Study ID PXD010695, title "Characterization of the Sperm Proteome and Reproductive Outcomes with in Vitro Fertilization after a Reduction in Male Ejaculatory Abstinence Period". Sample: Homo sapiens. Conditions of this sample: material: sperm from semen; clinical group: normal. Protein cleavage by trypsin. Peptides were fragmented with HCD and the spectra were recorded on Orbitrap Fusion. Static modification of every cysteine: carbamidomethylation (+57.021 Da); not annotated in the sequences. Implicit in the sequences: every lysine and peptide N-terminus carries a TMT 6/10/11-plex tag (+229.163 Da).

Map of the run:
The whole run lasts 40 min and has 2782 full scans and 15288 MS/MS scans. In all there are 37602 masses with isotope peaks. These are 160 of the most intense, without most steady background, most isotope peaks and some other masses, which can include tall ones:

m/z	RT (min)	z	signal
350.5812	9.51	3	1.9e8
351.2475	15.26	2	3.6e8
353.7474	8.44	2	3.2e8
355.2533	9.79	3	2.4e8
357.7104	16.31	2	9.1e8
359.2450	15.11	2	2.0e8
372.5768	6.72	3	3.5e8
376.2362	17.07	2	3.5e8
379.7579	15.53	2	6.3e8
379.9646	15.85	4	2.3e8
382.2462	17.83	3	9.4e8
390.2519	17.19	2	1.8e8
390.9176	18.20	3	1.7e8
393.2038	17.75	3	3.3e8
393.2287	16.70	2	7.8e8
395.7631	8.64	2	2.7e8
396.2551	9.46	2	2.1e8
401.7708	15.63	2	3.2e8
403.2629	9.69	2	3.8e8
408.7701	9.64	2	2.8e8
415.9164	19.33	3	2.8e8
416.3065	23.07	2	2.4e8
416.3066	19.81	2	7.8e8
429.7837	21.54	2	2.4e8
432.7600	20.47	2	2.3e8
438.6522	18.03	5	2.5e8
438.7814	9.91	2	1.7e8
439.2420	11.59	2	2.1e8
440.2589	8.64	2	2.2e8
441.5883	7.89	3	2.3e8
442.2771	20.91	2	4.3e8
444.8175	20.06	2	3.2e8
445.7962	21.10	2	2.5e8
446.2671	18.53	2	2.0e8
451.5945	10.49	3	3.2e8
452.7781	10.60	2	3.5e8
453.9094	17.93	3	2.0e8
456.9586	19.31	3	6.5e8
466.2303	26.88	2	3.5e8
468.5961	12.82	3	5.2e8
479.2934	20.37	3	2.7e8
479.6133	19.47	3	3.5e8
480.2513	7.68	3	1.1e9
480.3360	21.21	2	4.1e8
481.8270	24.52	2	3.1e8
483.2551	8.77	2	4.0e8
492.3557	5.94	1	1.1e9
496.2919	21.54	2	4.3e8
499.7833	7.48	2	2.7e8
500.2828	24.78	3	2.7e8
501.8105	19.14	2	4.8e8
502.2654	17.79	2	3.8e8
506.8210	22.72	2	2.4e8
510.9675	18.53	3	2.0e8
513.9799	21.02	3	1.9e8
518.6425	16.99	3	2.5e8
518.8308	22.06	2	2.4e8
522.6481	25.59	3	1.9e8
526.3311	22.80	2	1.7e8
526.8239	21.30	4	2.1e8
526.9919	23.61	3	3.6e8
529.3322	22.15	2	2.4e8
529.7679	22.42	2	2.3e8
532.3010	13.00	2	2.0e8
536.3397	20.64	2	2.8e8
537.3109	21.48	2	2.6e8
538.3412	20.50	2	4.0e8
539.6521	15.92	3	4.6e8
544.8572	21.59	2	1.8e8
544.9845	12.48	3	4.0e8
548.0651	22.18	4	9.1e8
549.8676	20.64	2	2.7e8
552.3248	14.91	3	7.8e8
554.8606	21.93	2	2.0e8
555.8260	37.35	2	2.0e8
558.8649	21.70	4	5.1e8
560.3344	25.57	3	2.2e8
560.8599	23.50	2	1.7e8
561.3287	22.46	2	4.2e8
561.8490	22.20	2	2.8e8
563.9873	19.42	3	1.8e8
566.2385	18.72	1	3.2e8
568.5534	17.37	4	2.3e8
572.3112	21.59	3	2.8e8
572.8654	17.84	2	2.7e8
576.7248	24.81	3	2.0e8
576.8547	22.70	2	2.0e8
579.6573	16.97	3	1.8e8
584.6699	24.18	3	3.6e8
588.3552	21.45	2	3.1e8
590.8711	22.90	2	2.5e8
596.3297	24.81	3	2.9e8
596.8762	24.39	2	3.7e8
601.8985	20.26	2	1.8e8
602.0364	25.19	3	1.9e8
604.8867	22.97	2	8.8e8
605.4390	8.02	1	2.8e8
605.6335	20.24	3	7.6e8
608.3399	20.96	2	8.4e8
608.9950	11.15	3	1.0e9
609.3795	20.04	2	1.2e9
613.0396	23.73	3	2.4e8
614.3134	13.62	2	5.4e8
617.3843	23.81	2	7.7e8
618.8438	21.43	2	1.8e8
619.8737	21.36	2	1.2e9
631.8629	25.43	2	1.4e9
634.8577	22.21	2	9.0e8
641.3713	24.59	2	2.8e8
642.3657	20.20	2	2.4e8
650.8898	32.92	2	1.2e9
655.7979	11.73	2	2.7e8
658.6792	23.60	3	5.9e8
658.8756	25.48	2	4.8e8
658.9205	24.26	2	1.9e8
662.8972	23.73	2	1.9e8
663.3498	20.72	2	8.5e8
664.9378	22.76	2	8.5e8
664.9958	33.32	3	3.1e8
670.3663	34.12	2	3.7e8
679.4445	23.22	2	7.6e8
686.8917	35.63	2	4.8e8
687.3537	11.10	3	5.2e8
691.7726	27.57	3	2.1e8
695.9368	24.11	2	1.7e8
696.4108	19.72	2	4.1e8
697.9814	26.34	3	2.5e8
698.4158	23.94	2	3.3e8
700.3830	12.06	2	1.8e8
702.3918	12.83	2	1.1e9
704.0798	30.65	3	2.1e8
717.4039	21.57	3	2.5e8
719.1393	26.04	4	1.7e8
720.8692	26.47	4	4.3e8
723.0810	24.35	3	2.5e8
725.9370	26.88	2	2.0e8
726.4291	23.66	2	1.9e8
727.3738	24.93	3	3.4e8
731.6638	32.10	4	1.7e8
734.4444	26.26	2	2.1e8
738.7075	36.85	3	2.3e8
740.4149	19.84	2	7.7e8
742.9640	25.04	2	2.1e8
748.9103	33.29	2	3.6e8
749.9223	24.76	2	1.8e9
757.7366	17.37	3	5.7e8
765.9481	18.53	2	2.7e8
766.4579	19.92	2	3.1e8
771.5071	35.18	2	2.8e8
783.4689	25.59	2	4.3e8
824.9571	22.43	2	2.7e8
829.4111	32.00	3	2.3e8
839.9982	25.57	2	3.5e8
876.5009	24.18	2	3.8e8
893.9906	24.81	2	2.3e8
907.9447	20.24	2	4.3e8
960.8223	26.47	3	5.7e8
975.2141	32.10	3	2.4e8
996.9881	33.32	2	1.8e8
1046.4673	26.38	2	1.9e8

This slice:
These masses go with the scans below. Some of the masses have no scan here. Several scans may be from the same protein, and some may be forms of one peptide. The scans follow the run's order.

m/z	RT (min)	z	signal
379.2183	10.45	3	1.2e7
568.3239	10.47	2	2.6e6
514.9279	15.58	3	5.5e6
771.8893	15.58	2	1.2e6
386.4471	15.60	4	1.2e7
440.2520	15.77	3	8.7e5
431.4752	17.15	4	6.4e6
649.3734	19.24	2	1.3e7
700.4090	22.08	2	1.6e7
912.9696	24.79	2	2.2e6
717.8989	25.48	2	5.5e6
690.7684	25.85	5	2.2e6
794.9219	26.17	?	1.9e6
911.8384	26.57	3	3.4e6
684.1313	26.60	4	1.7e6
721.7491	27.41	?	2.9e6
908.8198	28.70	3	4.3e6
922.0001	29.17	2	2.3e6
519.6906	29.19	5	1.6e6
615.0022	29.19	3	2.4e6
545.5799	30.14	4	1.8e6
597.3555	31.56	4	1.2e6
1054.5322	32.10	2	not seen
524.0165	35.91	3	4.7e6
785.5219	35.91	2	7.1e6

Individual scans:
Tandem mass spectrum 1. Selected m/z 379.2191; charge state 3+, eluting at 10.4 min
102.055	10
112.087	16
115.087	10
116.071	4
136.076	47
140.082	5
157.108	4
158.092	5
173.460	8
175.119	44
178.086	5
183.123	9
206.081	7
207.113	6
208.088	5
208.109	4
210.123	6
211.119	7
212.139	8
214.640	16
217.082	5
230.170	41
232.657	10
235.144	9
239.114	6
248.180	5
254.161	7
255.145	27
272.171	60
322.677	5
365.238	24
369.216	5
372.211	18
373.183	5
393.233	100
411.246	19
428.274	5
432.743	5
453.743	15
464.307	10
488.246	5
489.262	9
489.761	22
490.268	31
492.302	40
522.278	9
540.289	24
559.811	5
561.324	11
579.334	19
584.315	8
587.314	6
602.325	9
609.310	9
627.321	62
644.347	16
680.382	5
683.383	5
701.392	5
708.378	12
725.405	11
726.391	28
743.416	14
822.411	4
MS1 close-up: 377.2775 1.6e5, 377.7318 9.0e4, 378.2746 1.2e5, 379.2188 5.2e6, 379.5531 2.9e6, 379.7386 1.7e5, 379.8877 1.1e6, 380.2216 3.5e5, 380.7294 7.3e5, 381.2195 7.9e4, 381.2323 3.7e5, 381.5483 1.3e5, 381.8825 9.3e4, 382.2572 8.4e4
Peak identities:
175.12,y1
272.17,y2
428.27,y3
214.64,y3(2+)
644.35,y5
322.68,y5(2+)
743.42,y6
372.21,y6(2+)
393.23,b1
492.30,b2
579.33,b3
708.38,b4
432.74,b5(2+)
157.11,y1-H2O
158.09,y1-NH3
254.16,y2-H2O
255.15,y2-NH3
411.25,y3-NH3
540.29,y4-NH3
627.32,y5-NH3
725.41,y6-H2O
726.39,y6-NH3
561.32,b3-H2O
365.24,a1
464.31,a2
680.38,a4
217.08,int SE
373.18,int SER
102.06,immonium E
112.09,immonium R-NH3
136.08,immonium Y
230.17,whole tag
Best hit: YVSERPR (99%)
Source protein: Brefeldin A-inhibited guanine nucleotide-exchange protein 2 (ARFGEF2, Q9Y6D5)

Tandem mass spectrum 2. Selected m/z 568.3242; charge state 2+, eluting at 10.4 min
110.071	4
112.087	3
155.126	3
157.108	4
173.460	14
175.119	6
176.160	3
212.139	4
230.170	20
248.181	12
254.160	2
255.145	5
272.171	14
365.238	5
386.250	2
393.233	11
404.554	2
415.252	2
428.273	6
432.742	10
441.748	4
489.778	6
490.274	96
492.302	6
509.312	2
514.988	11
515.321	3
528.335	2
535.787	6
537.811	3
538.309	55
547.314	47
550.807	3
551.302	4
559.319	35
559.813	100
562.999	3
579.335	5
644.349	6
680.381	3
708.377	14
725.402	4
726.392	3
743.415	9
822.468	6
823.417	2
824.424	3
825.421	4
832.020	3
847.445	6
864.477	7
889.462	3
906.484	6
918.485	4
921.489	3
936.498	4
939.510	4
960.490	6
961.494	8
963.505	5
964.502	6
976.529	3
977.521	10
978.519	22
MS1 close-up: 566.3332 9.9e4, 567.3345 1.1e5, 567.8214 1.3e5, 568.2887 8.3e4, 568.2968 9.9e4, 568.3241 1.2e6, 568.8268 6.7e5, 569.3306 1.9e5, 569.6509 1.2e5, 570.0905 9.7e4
The same neutral mass as scan 1, in a different charge state and at about the same time. The peaks in common include scan 1's b3, b4, b5(2+), y1, y2, y3, y5 and y6.
Peak identities:
175.12,y1
272.17,y2
428.27,y3
644.35,y5
743.42,y6
393.23,b1
492.30,b2
579.34,b3
708.38,b4
864.48,b5
432.74,b5(2+)
157.11,y1-H2O
254.16,y2-H2O
255.15,y2-NH3
725.40,y6-H2O
726.39,y6-NH3
847.45,b5-NH3
365.24,a1
680.38,a4
559.32,prec-H2O(2+)
559.81,prec-NH3(2+)
112.09,immonium R-NH3
230.17,whole tag
Best hit: YVSERPR (99%)
Source protein: Brefeldin A-inhibited guanine nucleotide-exchange protein 2 (ARFGEF2, Q9Y6D5)

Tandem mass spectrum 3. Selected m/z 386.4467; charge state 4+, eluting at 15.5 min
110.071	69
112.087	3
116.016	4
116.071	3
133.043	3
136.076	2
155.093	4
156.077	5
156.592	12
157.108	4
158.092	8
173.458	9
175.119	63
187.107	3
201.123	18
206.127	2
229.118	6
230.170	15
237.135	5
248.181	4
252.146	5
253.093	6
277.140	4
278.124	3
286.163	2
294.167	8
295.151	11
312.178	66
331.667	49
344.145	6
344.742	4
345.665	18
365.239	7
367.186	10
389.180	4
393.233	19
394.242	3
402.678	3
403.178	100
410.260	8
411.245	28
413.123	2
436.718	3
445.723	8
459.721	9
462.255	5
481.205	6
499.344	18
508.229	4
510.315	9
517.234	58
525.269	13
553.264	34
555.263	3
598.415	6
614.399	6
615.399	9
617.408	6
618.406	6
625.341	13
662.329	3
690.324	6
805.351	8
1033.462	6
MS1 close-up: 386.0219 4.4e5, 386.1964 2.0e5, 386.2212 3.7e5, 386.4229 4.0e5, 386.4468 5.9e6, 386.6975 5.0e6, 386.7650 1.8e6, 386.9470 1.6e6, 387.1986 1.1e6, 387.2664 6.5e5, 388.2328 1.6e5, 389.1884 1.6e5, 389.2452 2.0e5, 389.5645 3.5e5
Peak identities:
175.12,y1
312.18,y2
156.59,y2(2+)
411.25,y3
206.13,y3(2+)
510.32,y4
625.34,y5
393.23,b1
553.26,b2
690.32,b3
345.67,b3(2+)
805.35,b4
403.18,b4(2+)
459.72,b5(2+)
1033.46,b6
517.23,b6(2+)
157.11,y1-H2O
158.09,y1-NH3
294.17,y2-H2O
295.15,y2-NH3
508.23,b6-H2O(2+)
365.24,a1
525.27,a2
662.33,a3
201.12,int DL-CO
229.12,int DL
237.14,int VH
253.09,int HD
344.15,int DLD
413.12,int CHD
481.21,int HDLD
110.07,immonium H
112.09,immonium R-NH3
133.04,immonium C(cam)
136.08,immonium Y
230.17,whole tag
Best hit: YCHDLDVVHR (99%)
Source protein: Testis-specific serine/threonine-protein kinase 1 (TSSK1B, Q9BXA7)

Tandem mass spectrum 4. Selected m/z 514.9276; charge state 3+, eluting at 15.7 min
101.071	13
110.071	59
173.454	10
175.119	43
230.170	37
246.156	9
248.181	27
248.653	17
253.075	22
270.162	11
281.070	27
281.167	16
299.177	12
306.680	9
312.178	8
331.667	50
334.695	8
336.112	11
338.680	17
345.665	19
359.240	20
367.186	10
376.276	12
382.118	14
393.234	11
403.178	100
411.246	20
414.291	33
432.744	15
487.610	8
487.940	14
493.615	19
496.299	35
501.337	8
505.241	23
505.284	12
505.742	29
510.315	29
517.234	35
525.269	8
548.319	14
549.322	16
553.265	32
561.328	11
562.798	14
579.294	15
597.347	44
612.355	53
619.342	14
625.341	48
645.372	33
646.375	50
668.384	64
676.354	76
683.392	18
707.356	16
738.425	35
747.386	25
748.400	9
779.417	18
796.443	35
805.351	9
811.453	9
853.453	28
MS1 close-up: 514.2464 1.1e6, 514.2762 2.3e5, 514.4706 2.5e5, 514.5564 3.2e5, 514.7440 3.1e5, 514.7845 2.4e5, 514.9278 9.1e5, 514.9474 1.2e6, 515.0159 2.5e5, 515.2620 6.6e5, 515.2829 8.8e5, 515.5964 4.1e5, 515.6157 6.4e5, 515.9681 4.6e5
Same neutral mass as scan 3, in a different charge state and at about the same time. Shared peaks include that scan's b4, b4(2+), b6(2+), y1, y2, y3, y4 and y5.
Peak identities:
175.12,y1
312.18,y2
411.25,y3
510.32,y4
625.34,y5
738.43,y6
853.45,y7
393.23,b1
553.27,b2
345.67,b3(2+)
805.35,b4
403.18,b4(2+)
517.23,b6(2+)
525.27,a2
110.07,immonium H
230.17,whole tag
Best hit: YCHDLDVVHR (99%)
Source protein: Testis-specific serine/threonine-protein kinase 1 (TSSK1B, Q9BXA7)
Apparently also in the isolation window: LAM[Oxidation]DAQATHLAR/3 at m/z 514.95, with y2 246.16, y3 359.24, b2 414.29, y4 496.30, b3 561.33, y5 597.35, y6 668.38, b4 676.35, b5 747.39, y7 796.44

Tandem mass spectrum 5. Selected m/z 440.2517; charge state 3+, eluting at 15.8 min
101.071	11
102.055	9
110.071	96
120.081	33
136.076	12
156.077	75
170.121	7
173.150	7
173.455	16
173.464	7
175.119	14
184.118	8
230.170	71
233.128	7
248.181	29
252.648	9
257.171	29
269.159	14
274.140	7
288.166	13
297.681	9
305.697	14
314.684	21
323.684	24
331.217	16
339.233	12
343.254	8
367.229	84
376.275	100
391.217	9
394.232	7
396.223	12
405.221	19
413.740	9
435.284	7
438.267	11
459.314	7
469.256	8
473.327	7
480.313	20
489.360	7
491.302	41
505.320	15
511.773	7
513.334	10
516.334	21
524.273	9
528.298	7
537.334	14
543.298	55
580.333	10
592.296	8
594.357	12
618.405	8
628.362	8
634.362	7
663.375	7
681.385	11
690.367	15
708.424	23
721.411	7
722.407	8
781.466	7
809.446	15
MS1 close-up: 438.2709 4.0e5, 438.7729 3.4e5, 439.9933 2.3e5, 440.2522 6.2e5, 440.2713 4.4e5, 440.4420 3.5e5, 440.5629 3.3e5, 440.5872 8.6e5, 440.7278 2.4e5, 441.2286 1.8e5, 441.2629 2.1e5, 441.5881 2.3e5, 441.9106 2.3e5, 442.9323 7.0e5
Peak identities: no ion series assigned
Best hit: unknown

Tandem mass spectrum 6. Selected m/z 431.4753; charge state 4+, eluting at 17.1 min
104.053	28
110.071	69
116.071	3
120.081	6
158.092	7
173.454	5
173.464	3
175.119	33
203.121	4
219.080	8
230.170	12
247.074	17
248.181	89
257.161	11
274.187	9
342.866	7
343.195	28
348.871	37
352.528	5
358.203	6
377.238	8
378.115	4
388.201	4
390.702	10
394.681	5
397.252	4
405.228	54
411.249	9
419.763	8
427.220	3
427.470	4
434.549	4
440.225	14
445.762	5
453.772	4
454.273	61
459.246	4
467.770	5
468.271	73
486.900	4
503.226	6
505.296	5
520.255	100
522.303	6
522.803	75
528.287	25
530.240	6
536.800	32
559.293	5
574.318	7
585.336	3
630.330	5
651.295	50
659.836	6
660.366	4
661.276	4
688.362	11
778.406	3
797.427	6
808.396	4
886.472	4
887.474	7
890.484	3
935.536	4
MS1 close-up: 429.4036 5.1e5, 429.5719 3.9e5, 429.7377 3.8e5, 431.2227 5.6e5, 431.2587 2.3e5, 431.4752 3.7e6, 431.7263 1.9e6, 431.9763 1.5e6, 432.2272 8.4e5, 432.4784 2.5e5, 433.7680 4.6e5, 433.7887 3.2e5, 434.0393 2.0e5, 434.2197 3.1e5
Peak identities: no ion series assigned
Best hit: unassigned

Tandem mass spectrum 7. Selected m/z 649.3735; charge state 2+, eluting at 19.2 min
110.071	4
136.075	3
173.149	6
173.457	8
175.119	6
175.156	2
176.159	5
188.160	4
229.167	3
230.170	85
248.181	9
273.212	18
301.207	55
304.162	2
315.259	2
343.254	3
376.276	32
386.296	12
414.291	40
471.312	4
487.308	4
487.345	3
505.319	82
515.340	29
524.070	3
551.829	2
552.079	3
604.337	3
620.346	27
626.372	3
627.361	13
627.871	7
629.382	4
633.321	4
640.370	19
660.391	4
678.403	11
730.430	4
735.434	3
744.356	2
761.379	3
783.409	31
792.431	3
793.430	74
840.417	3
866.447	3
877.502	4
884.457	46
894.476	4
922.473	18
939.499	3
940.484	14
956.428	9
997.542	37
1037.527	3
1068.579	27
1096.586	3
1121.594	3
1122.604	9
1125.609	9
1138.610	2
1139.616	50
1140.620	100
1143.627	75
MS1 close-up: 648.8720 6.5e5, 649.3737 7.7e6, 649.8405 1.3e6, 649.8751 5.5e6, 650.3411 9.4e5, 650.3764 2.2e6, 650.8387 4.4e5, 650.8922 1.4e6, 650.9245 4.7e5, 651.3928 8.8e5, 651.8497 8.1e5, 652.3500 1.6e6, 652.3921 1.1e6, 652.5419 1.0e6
Peak identities:
376.28,y1
505.32,y2
620.35,y3
783.41,y4
884.46,y5
997.54,y6
301.21,b1
414.29,b2
515.34,b3
678.40,b4
793.43,b5
922.47,b6
487.31,y2-H2O
866.45,y5-H2O
660.39,b4-H2O
273.21,a1
386.30,a2
487.35,a3
894.48,a6
640.37,prec-H2O(2+)
136.08,immonium Y
230.17,whole tag
Best hit: ALTYDEK (99%)
Source protein: Tubulin-specific chaperone D (TBCD, Q9BTW9)
Apparently also in the isolation window: LGTQTFCSR/2 at m/z 649.84, with y1 175.12, b4 629.38, b5 730.43, b6 877.50, y8 956.43, b7 1037.53

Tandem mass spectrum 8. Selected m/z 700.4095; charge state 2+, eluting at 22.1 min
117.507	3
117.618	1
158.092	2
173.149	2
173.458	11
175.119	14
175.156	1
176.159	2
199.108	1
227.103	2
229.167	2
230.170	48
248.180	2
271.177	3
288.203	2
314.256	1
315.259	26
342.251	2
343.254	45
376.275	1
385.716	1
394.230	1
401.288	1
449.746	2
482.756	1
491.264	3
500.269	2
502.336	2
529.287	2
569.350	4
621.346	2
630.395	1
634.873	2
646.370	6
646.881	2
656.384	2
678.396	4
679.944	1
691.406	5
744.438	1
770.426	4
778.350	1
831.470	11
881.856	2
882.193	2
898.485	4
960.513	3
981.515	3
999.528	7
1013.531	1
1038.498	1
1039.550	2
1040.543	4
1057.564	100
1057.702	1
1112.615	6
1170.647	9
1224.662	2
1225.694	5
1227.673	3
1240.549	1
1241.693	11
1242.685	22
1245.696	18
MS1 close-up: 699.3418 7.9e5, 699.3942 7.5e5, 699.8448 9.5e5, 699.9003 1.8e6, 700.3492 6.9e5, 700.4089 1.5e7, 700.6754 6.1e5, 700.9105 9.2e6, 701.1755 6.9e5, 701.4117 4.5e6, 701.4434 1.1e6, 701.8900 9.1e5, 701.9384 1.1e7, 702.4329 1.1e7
Peak identities:
175.12,y1
288.20,y2
401.29,y3
502.34,y4
630.40,y5
744.44,y6
831.47,y7
960.51,y8
1057.56,y9
529.29,y9(2+)
343.25,b1
569.35,b3
656.38,b4
770.43,b5
898.49,b6
999.53,b7
1112.62,b8
1225.69,b9
158.09,y1-NH3
271.18,y2-NH3
1039.55,y9-H2O
1040.54,y9-NH3
981.52,b7-H2O
315.26,a1
691.41,prec-H2O(2+)
199.11,int PE-CO
227.10,int PE
230.17,whole tag
Best hit: LPESNQTLLR (99%)
Source protein: Tubulin-specific chaperone D (TBCD, Q9BTW9)

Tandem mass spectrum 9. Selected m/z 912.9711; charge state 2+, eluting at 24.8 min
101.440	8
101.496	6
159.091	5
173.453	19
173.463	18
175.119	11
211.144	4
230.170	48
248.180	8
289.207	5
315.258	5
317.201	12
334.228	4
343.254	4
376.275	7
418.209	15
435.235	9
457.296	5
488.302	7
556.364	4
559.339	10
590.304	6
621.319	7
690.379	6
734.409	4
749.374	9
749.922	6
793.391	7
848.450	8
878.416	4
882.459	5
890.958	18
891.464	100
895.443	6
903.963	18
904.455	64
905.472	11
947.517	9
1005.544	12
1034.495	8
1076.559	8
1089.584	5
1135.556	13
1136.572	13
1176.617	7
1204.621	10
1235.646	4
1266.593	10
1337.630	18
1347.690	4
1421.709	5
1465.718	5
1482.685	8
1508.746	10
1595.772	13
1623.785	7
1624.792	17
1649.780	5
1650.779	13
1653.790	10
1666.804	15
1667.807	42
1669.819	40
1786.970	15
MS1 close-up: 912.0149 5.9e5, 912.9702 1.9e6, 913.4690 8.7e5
Peak identities:
175.12,y1
590.30,y5
1089.58,y10
1176.62,y11
1421.71,y14
1508.75,y15
317.20,b1
793.39,b7
1005.54,b9
1136.57,b10
1235.65,b11
289.21,a1
903.96,prec-H2O(2+)
904.46,prec-NH3(2+)
230.17,whole tag
Best hit: SSGTSSGVLMVGPNFR (90%)
Source protein: Casein kinase I isoform gamma-2 (CSNK1G2, P78368)

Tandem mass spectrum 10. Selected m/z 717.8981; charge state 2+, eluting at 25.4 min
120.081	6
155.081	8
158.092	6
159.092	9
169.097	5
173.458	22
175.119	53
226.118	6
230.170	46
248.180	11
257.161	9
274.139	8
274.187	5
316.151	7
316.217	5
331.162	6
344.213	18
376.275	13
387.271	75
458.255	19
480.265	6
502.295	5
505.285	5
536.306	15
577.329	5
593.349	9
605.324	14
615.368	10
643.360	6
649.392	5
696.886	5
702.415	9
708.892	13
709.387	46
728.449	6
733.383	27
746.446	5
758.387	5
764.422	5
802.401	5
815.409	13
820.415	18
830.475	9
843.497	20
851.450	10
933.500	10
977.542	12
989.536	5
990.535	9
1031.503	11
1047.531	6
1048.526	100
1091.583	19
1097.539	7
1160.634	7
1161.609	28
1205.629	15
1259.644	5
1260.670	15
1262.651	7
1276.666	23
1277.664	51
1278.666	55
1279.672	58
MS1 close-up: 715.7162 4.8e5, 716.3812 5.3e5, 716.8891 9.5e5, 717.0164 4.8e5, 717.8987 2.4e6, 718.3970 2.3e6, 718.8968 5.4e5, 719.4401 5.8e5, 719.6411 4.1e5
Peak identities:
175.12,y1
274.19,y2
387.27,y3
502.30,y4
702.42,y6
830.48,y7
977.54,y8
1091.58,y9
344.21,b1
458.26,b2
605.32,b3
733.38,b4
820.42,b5
933.50,b6
1048.53,b7
1161.61,b8
1260.67,b9
158.09,y1-NH3
257.16,y2-NH3
480.27,y8-H2O(2+)
802.40,b5-H2O
1031.50,b7-NH3
316.22,a1
577.33,a3
708.89,prec-H2O(2+)
709.39,prec-NH3(2+)
316.15,int SLD
120.08,immonium F
230.17,whole tag
Best hit: NNFQSLDLVR (99%)
Source protein: Tetratricopeptide repeat protein 29 (TTC29, Q8NA56)

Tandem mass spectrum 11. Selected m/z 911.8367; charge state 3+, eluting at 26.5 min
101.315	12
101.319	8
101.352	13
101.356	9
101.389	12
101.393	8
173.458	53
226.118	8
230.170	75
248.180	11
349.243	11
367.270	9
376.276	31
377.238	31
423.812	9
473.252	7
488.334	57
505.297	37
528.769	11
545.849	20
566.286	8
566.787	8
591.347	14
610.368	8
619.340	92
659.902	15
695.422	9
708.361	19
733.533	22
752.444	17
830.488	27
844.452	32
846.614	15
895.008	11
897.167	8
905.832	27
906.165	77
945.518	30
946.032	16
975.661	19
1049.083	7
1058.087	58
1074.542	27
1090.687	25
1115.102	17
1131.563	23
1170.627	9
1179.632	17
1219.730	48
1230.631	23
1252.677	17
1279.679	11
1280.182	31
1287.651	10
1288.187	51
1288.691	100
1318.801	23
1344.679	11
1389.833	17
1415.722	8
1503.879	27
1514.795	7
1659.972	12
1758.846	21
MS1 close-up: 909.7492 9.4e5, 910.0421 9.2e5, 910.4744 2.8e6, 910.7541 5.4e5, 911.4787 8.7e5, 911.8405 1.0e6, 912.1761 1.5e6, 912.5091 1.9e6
Peak identities:
376.28,y1
733.53,y2
367.27,y2(2+)
846.61,y3
423.81,y3(2+)
975.66,y4
488.33,y4(2+)
1090.69,y5
545.85,y5(2+)
1219.73,y6
610.37,y6(2+)
1318.80,y7
659.90,y7(2+)
1389.83,y8
695.42,y8(2+)
1503.88,y9
752.44,y9(2+)
1659.97,y11
830.49,y11(2+)
895.01,y12(2+)
1058.09,y15(2+)
1115.10,y16(2+)
377.24,b1
505.30,b2
619.34,b3
844.45,b5
1074.54,b7
1131.56,b8
1230.63,b9
1344.68,b10
1415.72,b11
1758.85,b14
1049.08,y15-H2O(2+)
349.24,a1
591.35,a3
905.83,prec-H2O(3+)
906.17,prec-NH3(3+)
226.12,int PQ
230.17,whole tag
Best hit: FQNPQTEGVNAVEDEIKK (99%)
Source protein: AP2-associated protein kinase 1 (AAK1, Q2M2I8)

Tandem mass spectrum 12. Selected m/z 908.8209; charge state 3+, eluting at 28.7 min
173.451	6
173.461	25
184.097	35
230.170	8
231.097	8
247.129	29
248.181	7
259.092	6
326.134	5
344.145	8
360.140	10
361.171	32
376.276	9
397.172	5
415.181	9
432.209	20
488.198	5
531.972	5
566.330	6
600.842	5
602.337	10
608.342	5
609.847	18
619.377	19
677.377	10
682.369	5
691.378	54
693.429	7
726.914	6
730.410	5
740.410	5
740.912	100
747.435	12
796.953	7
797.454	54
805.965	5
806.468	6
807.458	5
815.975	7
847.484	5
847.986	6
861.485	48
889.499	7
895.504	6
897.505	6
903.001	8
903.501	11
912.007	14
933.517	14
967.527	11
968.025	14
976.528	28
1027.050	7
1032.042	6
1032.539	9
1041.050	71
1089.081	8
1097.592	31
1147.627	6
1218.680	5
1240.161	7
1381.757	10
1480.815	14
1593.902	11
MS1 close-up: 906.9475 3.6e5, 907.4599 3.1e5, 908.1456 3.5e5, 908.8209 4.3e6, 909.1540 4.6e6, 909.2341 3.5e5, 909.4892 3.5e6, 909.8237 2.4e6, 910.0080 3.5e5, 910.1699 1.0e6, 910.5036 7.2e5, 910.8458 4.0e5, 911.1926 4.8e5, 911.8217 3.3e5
Peak identities: no ion series assigned
Best hit: unassigned

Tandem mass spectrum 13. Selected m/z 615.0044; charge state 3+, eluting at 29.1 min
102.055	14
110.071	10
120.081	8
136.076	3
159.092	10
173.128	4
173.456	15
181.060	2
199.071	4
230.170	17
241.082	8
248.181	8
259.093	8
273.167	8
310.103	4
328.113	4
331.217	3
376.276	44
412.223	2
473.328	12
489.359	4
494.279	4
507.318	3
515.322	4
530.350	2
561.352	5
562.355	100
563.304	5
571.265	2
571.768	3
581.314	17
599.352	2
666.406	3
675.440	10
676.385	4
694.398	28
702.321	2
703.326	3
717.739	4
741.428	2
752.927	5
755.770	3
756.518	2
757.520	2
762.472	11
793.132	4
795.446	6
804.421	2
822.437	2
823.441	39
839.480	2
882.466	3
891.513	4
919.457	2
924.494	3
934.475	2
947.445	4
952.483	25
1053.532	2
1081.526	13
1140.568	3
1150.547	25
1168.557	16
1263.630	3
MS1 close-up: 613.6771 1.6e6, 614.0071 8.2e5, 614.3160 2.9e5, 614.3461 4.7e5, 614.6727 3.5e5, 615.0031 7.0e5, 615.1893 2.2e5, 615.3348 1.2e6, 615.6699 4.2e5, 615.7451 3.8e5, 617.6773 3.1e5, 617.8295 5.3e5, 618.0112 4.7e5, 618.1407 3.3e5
Peak identities:
376.28,y1
562.36,y2
675.44,y3
762.47,y4
891.51,y5
331.22,b1
494.28,b2
581.31,b3
694.40,b4
823.44,b5
952.48,b6
1081.53,b7
1168.56,b8
273.17,y2-NH3(2+)
563.30,b3-H2O
676.39,b4-H2O
934.48,b6-H2O
1150.55,b8-H2O
1263.63,b9-H2O
666.41,a4
795.45,a5
924.49,a6
1053.53,a7
1140.57,a8
241.08,int EE-H2O
259.09,int EE
102.06,immonium E
136.08,immonium Y
159.09,immonium W
230.17,whole tag
Best hit: TYSLEEESIWK (99%)
Source protein: Uncharacterized protein C10orf120 (C10orf120, Q5SQS8)

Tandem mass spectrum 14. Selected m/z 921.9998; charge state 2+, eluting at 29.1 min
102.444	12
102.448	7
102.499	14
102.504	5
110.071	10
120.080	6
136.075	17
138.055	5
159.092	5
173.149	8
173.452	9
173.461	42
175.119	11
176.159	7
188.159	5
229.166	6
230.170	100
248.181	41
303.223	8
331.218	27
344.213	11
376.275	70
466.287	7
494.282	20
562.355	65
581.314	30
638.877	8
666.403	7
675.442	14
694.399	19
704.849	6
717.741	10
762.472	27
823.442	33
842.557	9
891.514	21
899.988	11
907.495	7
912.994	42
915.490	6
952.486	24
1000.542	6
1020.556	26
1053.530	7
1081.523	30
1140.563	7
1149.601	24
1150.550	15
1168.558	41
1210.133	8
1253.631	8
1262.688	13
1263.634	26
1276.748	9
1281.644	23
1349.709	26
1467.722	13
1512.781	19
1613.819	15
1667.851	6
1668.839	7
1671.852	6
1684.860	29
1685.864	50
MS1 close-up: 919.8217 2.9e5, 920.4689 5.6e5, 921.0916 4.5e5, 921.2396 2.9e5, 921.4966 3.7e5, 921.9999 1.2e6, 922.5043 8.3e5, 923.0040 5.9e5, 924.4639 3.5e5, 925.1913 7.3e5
The same neutral mass as scan 13, at another charge and at about the same time. The peaks in common include that scan's b6, b7, b8, y1, y2, y3, y4 and y5.
Peak identities:
376.28,y1
562.36,y2
675.44,y3
762.47,y4
891.51,y5
1020.56,y6
1149.60,y7
1262.69,y8
1349.71,y9
1512.78,y10
331.22,b1
494.28,b2
581.31,b3
694.40,b4
823.44,b5
952.49,b6
1081.52,b7
1168.56,b8
1281.64,b9
1467.72,b10
1150.55,b8-H2O
1263.63,b9-H2O
303.22,a1
466.29,a2
666.40,a4
1053.53,a7
1140.56,a8
912.99,prec-H2O(2+)
136.08,immonium Y
159.09,immonium W
230.17,whole tag
Best hit: TYSLEEESIWK (99%)
Source protein: Uncharacterized protein C10orf120 (C10orf120, Q5SQS8)

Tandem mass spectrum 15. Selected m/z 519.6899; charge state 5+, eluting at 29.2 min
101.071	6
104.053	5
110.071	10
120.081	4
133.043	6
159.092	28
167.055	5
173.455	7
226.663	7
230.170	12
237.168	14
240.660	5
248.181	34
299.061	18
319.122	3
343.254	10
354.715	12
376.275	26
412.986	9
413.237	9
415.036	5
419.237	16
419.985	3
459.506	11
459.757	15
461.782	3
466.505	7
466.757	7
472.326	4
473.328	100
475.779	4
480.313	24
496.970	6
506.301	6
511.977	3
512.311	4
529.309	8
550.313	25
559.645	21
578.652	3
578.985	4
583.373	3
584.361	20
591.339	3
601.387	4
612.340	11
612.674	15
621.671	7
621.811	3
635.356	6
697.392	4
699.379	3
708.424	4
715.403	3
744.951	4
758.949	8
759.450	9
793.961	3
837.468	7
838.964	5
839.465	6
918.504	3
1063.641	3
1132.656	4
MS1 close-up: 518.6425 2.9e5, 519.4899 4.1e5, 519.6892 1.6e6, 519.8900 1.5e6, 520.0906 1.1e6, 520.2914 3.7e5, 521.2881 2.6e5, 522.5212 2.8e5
Peak identities:
343.25,b1
480.31,b2
240.66,b2(2+)
708.42,b4
354.72,b4(2+)
837.47,b5
419.24,b5(2+)
475.78,b6(2+)
1063.64,b7
1132.66,b8-H2O
635.36,b9-H2O(2+)
583.37,int QPK
101.07,immonium Q
104.05,immonium M
110.07,immonium H
133.04,immonium C(cam)
159.09,immonium W
230.17,whole tag
Best hit: LHIDEILSHCWMQPKAR with an M+2 precursor (35%); alternatively something unlisted (65%)
Source protein: Testis-specific serine/threonine-protein kinase 1 (TSSK1B, Q9BXA7), if the peptide is right

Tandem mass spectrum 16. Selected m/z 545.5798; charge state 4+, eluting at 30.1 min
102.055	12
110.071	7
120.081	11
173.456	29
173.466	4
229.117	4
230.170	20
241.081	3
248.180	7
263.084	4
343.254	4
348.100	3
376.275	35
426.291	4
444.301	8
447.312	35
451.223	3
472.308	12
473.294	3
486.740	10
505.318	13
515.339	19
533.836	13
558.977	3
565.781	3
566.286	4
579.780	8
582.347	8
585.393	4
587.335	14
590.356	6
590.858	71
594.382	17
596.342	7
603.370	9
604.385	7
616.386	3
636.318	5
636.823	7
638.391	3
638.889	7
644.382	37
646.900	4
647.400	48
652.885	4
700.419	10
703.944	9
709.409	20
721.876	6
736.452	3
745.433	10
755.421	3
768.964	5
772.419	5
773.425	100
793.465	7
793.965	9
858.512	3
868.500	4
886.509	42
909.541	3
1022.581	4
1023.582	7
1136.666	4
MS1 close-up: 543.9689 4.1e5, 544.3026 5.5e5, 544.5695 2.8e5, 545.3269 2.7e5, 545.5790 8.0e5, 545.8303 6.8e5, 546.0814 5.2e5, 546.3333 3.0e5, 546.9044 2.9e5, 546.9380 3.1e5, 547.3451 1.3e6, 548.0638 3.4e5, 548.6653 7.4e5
Peak identities:
376.28,y1
447.31,y2
594.38,y3
709.41,y4
533.84,y5(2+)
590.86,y6(2+)
647.40,y7(2+)
703.94,y8(2+)
868.50,y11(2+)
343.25,b1
444.30,b2
515.34,b3
644.38,b4
773.43,b5
886.51,b6
793.47,b10(2+)
582.35,y6-NH3(2+)
638.39,y7-H2O(2+)
638.89,y7-NH3(2+)
426.29,b2-H2O
616.39,a4
745.43,a5
858.51,a6
472.31,int NK
473.29,int KD
585.39,int LNK
587.34,int NKD
700.42,int LNKD
102.06,immonium E
120.08,immonium F
230.17,whole tag
793.97,b10(2+) 13C
Best hit: LTAEELLNKDFAK (99%)
Source protein: AP2-associated protein kinase 1 (AAK1, Q2M2I8)

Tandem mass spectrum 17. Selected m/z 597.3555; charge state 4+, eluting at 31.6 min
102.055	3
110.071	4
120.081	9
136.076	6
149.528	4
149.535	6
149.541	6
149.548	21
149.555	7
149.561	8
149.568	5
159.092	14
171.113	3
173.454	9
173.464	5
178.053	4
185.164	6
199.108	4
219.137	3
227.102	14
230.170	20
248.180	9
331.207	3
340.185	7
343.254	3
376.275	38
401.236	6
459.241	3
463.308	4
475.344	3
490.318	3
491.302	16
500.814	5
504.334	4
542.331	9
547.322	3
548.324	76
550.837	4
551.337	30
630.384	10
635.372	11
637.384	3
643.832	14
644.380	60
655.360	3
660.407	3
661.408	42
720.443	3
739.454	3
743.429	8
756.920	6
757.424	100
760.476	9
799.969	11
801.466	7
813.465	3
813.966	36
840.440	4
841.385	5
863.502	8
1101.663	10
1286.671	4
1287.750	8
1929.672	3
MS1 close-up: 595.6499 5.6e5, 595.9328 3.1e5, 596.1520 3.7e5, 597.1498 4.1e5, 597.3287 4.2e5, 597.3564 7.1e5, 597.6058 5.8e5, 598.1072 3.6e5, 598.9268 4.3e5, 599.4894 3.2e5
Peak identities:
376.28,y1
491.30,y2
548.32,y3
661.41,y4
331.21,y4(2+)
760.48,y5
500.81,b5(2+)
1101.66,b6
551.34,b6(2+)
1287.75,b7
644.38,b7(2+)
757.42,b9(2+)
813.97,b10(2+)
863.50,b11(2+)
542.33,b6-H2O(2+)
635.37,b7-H2O(2+)
171.11,int GL
199.11,int PE-CO
227.10,int PE
340.19,int PEL
102.06,immonium E
159.09,immonium W
230.17,whole tag
Best hit: KNEGLTWPELVIGDK (99%)
Source protein: NudC domain-containing protein 1 (NUDCD1, Q96RS6)

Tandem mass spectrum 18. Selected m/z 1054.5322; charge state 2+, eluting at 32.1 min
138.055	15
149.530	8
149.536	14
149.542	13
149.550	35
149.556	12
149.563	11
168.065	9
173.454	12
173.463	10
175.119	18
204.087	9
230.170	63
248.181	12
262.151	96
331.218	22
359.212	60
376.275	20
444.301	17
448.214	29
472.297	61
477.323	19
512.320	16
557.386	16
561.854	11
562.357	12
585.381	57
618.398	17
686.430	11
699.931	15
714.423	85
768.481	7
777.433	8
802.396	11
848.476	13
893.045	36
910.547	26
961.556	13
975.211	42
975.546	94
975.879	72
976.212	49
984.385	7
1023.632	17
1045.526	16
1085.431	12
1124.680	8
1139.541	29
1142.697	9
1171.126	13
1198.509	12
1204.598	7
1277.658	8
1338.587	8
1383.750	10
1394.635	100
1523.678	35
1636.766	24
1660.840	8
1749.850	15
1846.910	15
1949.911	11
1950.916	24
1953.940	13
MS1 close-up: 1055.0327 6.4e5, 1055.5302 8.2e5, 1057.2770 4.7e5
Peak identities:
175.12,y1
262.15,y2
448.21,y4
984.39,y8
1085.43,y9
1198.51,y10
1394.64,y12
1523.68,y13
1636.77,y14
1749.85,y15
359.21,b1
472.30,b2
585.38,b3
714.42,b4
910.55,b6
1023.63,b7
1124.68,b8
1660.84,b12
1846.91,b14
331.22,a1
444.30,a2
557.39,a3
686.43,a4
1045.53,prec-H2O(2+)
230.17,whole tag
Best hit: ELIEPVLTCFNDADSR (99%)
Source protein: Protein VAC14 homolog (VAC14, Q08AM6)

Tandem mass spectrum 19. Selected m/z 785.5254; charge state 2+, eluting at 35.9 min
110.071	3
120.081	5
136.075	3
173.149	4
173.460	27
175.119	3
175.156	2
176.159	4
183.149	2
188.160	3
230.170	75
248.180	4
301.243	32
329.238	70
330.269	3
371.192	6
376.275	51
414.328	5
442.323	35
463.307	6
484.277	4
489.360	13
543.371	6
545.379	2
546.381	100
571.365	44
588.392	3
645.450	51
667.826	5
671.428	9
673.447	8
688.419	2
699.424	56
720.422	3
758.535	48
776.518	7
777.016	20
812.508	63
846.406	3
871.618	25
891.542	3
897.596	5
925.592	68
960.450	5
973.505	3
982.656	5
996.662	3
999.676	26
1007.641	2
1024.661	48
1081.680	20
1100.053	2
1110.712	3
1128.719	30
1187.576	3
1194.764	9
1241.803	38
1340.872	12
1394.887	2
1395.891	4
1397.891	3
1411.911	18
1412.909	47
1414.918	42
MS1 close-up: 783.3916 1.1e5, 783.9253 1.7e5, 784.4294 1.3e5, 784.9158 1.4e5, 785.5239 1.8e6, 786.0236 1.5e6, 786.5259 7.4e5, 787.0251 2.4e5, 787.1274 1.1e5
Peak identities:
376.28,y1
489.36,y2
546.38,y3
645.45,y4
758.54,y5
871.62,y6
999.68,y7
1128.72,y8
1241.80,y9
329.24,b1
442.32,b2
571.37,b3
699.42,b4
812.51,b5
925.59,b6
1024.66,b7
1081.68,b8
1194.76,b9
982.66,y7-NH3
1110.71,y8-H2O
1007.64,b7-NH3
301.24,a1
414.33,a2
543.37,a3
671.43,a4
897.60,a6
996.66,a7
776.52,prec-H2O(2+)
371.19,int IEQ
484.28,int IEQL
230.17,whole tag
Best hit: VIEQLLVGLK (99%)
Source protein: Tubulin-specific chaperone D (TBCD, Q9BTW9)

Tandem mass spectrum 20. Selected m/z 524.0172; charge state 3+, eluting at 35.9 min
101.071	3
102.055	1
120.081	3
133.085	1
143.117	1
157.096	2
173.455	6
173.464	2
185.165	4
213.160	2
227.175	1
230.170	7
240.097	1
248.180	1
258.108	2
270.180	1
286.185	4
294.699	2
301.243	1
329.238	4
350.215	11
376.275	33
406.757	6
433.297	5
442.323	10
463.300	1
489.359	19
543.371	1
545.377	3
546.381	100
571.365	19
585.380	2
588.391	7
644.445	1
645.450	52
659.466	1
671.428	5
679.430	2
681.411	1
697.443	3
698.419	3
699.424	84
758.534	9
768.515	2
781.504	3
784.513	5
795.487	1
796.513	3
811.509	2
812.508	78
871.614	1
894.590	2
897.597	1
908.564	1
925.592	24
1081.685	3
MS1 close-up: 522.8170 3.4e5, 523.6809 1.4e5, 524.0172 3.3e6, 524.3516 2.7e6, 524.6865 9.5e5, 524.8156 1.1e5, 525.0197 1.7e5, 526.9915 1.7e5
The same neutral mass as scan 19, at another charge and at about the same time. Shared peaks include that scan's b6, b8, y1, y2, y3, y4, y5 and y6.
Peak identities:
376.28,y1
489.36,y2
546.38,y3
645.45,y4
758.53,y5
871.61,y6
329.24,b1
442.32,b2
571.37,b3
699.42,b4
812.51,b5
925.59,b6
1081.69,b8
681.41,b4-H2O
795.49,b5-NH3
908.56,b6-NH3
301.24,a1
543.37,a3
671.43,a4
784.51,a5
897.60,a6
157.10,int VG
185.17,int LV-CO
213.16,int LV
227.18,int LL
240.10,int EQ-H2O
258.11,int EQ
270.18,int LVG
101.07,immonium Q
102.06,immonium E
230.17,whole tag
Best hit: VIEQLLVGLK (99%)
Source protein: Tubulin-specific chaperone D (TBCD, Q9BTW9)

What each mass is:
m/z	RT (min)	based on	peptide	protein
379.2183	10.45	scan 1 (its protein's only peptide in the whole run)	YVSERPR	ARFGEF2 (rests on one peptide)
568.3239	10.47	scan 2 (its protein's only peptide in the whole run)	YVSERPR	ARFGEF2 (rests on one peptide)
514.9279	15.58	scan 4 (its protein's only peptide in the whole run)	YCHDLDVVHR	TSSK1B (rests on one peptide)
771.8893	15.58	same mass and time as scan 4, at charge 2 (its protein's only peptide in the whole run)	YCHDLDVVHR	TSSK1B (rests on one peptide)
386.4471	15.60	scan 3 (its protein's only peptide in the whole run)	YCHDLDVVHR	TSSK1B (rests on one peptide)
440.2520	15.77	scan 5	unassigned	-
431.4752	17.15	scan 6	unassigned	-
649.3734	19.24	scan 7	ALTYDEK	TBCD
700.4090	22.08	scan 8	LPESNQTLLR	TBCD
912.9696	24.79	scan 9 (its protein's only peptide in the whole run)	SSGTSSGVLMVGPNFR	CSNK1G2 (rests on one peptide)
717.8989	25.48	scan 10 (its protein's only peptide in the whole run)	NNFQSLDLVR	TTC29 (rests on one peptide)
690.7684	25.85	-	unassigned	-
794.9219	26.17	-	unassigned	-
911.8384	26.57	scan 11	FQNPQTEGVNAVEDEIKK	AAK1
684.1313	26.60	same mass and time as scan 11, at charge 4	FQNPQTEGVNAVEDEIKK	AAK1
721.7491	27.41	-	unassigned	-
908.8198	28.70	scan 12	unassigned	-
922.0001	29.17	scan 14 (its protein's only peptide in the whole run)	TYSLEEESIWK	C10orf120 (rests on one peptide)
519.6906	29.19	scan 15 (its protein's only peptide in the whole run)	LHIDEILSHCWMQPKAR with an M+2 precursor (only a guess)	TSSK1B, if the peptide is right (rests on one peptide)
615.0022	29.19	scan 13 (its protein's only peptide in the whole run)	TYSLEEESIWK	C10orf120 (rests on one peptide)
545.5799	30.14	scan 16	LTAEELLNKDFAK	AAK1
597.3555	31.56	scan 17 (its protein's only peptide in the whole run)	KNEGLTWPELVIGDK	NUDCD1 (rests on one peptide)
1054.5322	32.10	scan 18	ELIEPVLTCFNDADSR	VAC14
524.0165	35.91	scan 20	VIEQLLVGLK	TBCD
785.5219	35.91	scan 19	VIEQLLVGLK	TBCD

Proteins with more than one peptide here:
- Scans 7, 8, 19 and 20: 3 peptides of Tubulin-specific chaperone D (TBCD, Q9BTW9). These scans cover residues 285-294, 361-370 and 447-453 of its 1192 residues.
- Scans 11 and 16: 2 peptides of AP2-associated protein kinase 1 (AAK1, Q2M2I8). These scans cover residues 202-219 and 706-718 of its 961 residues.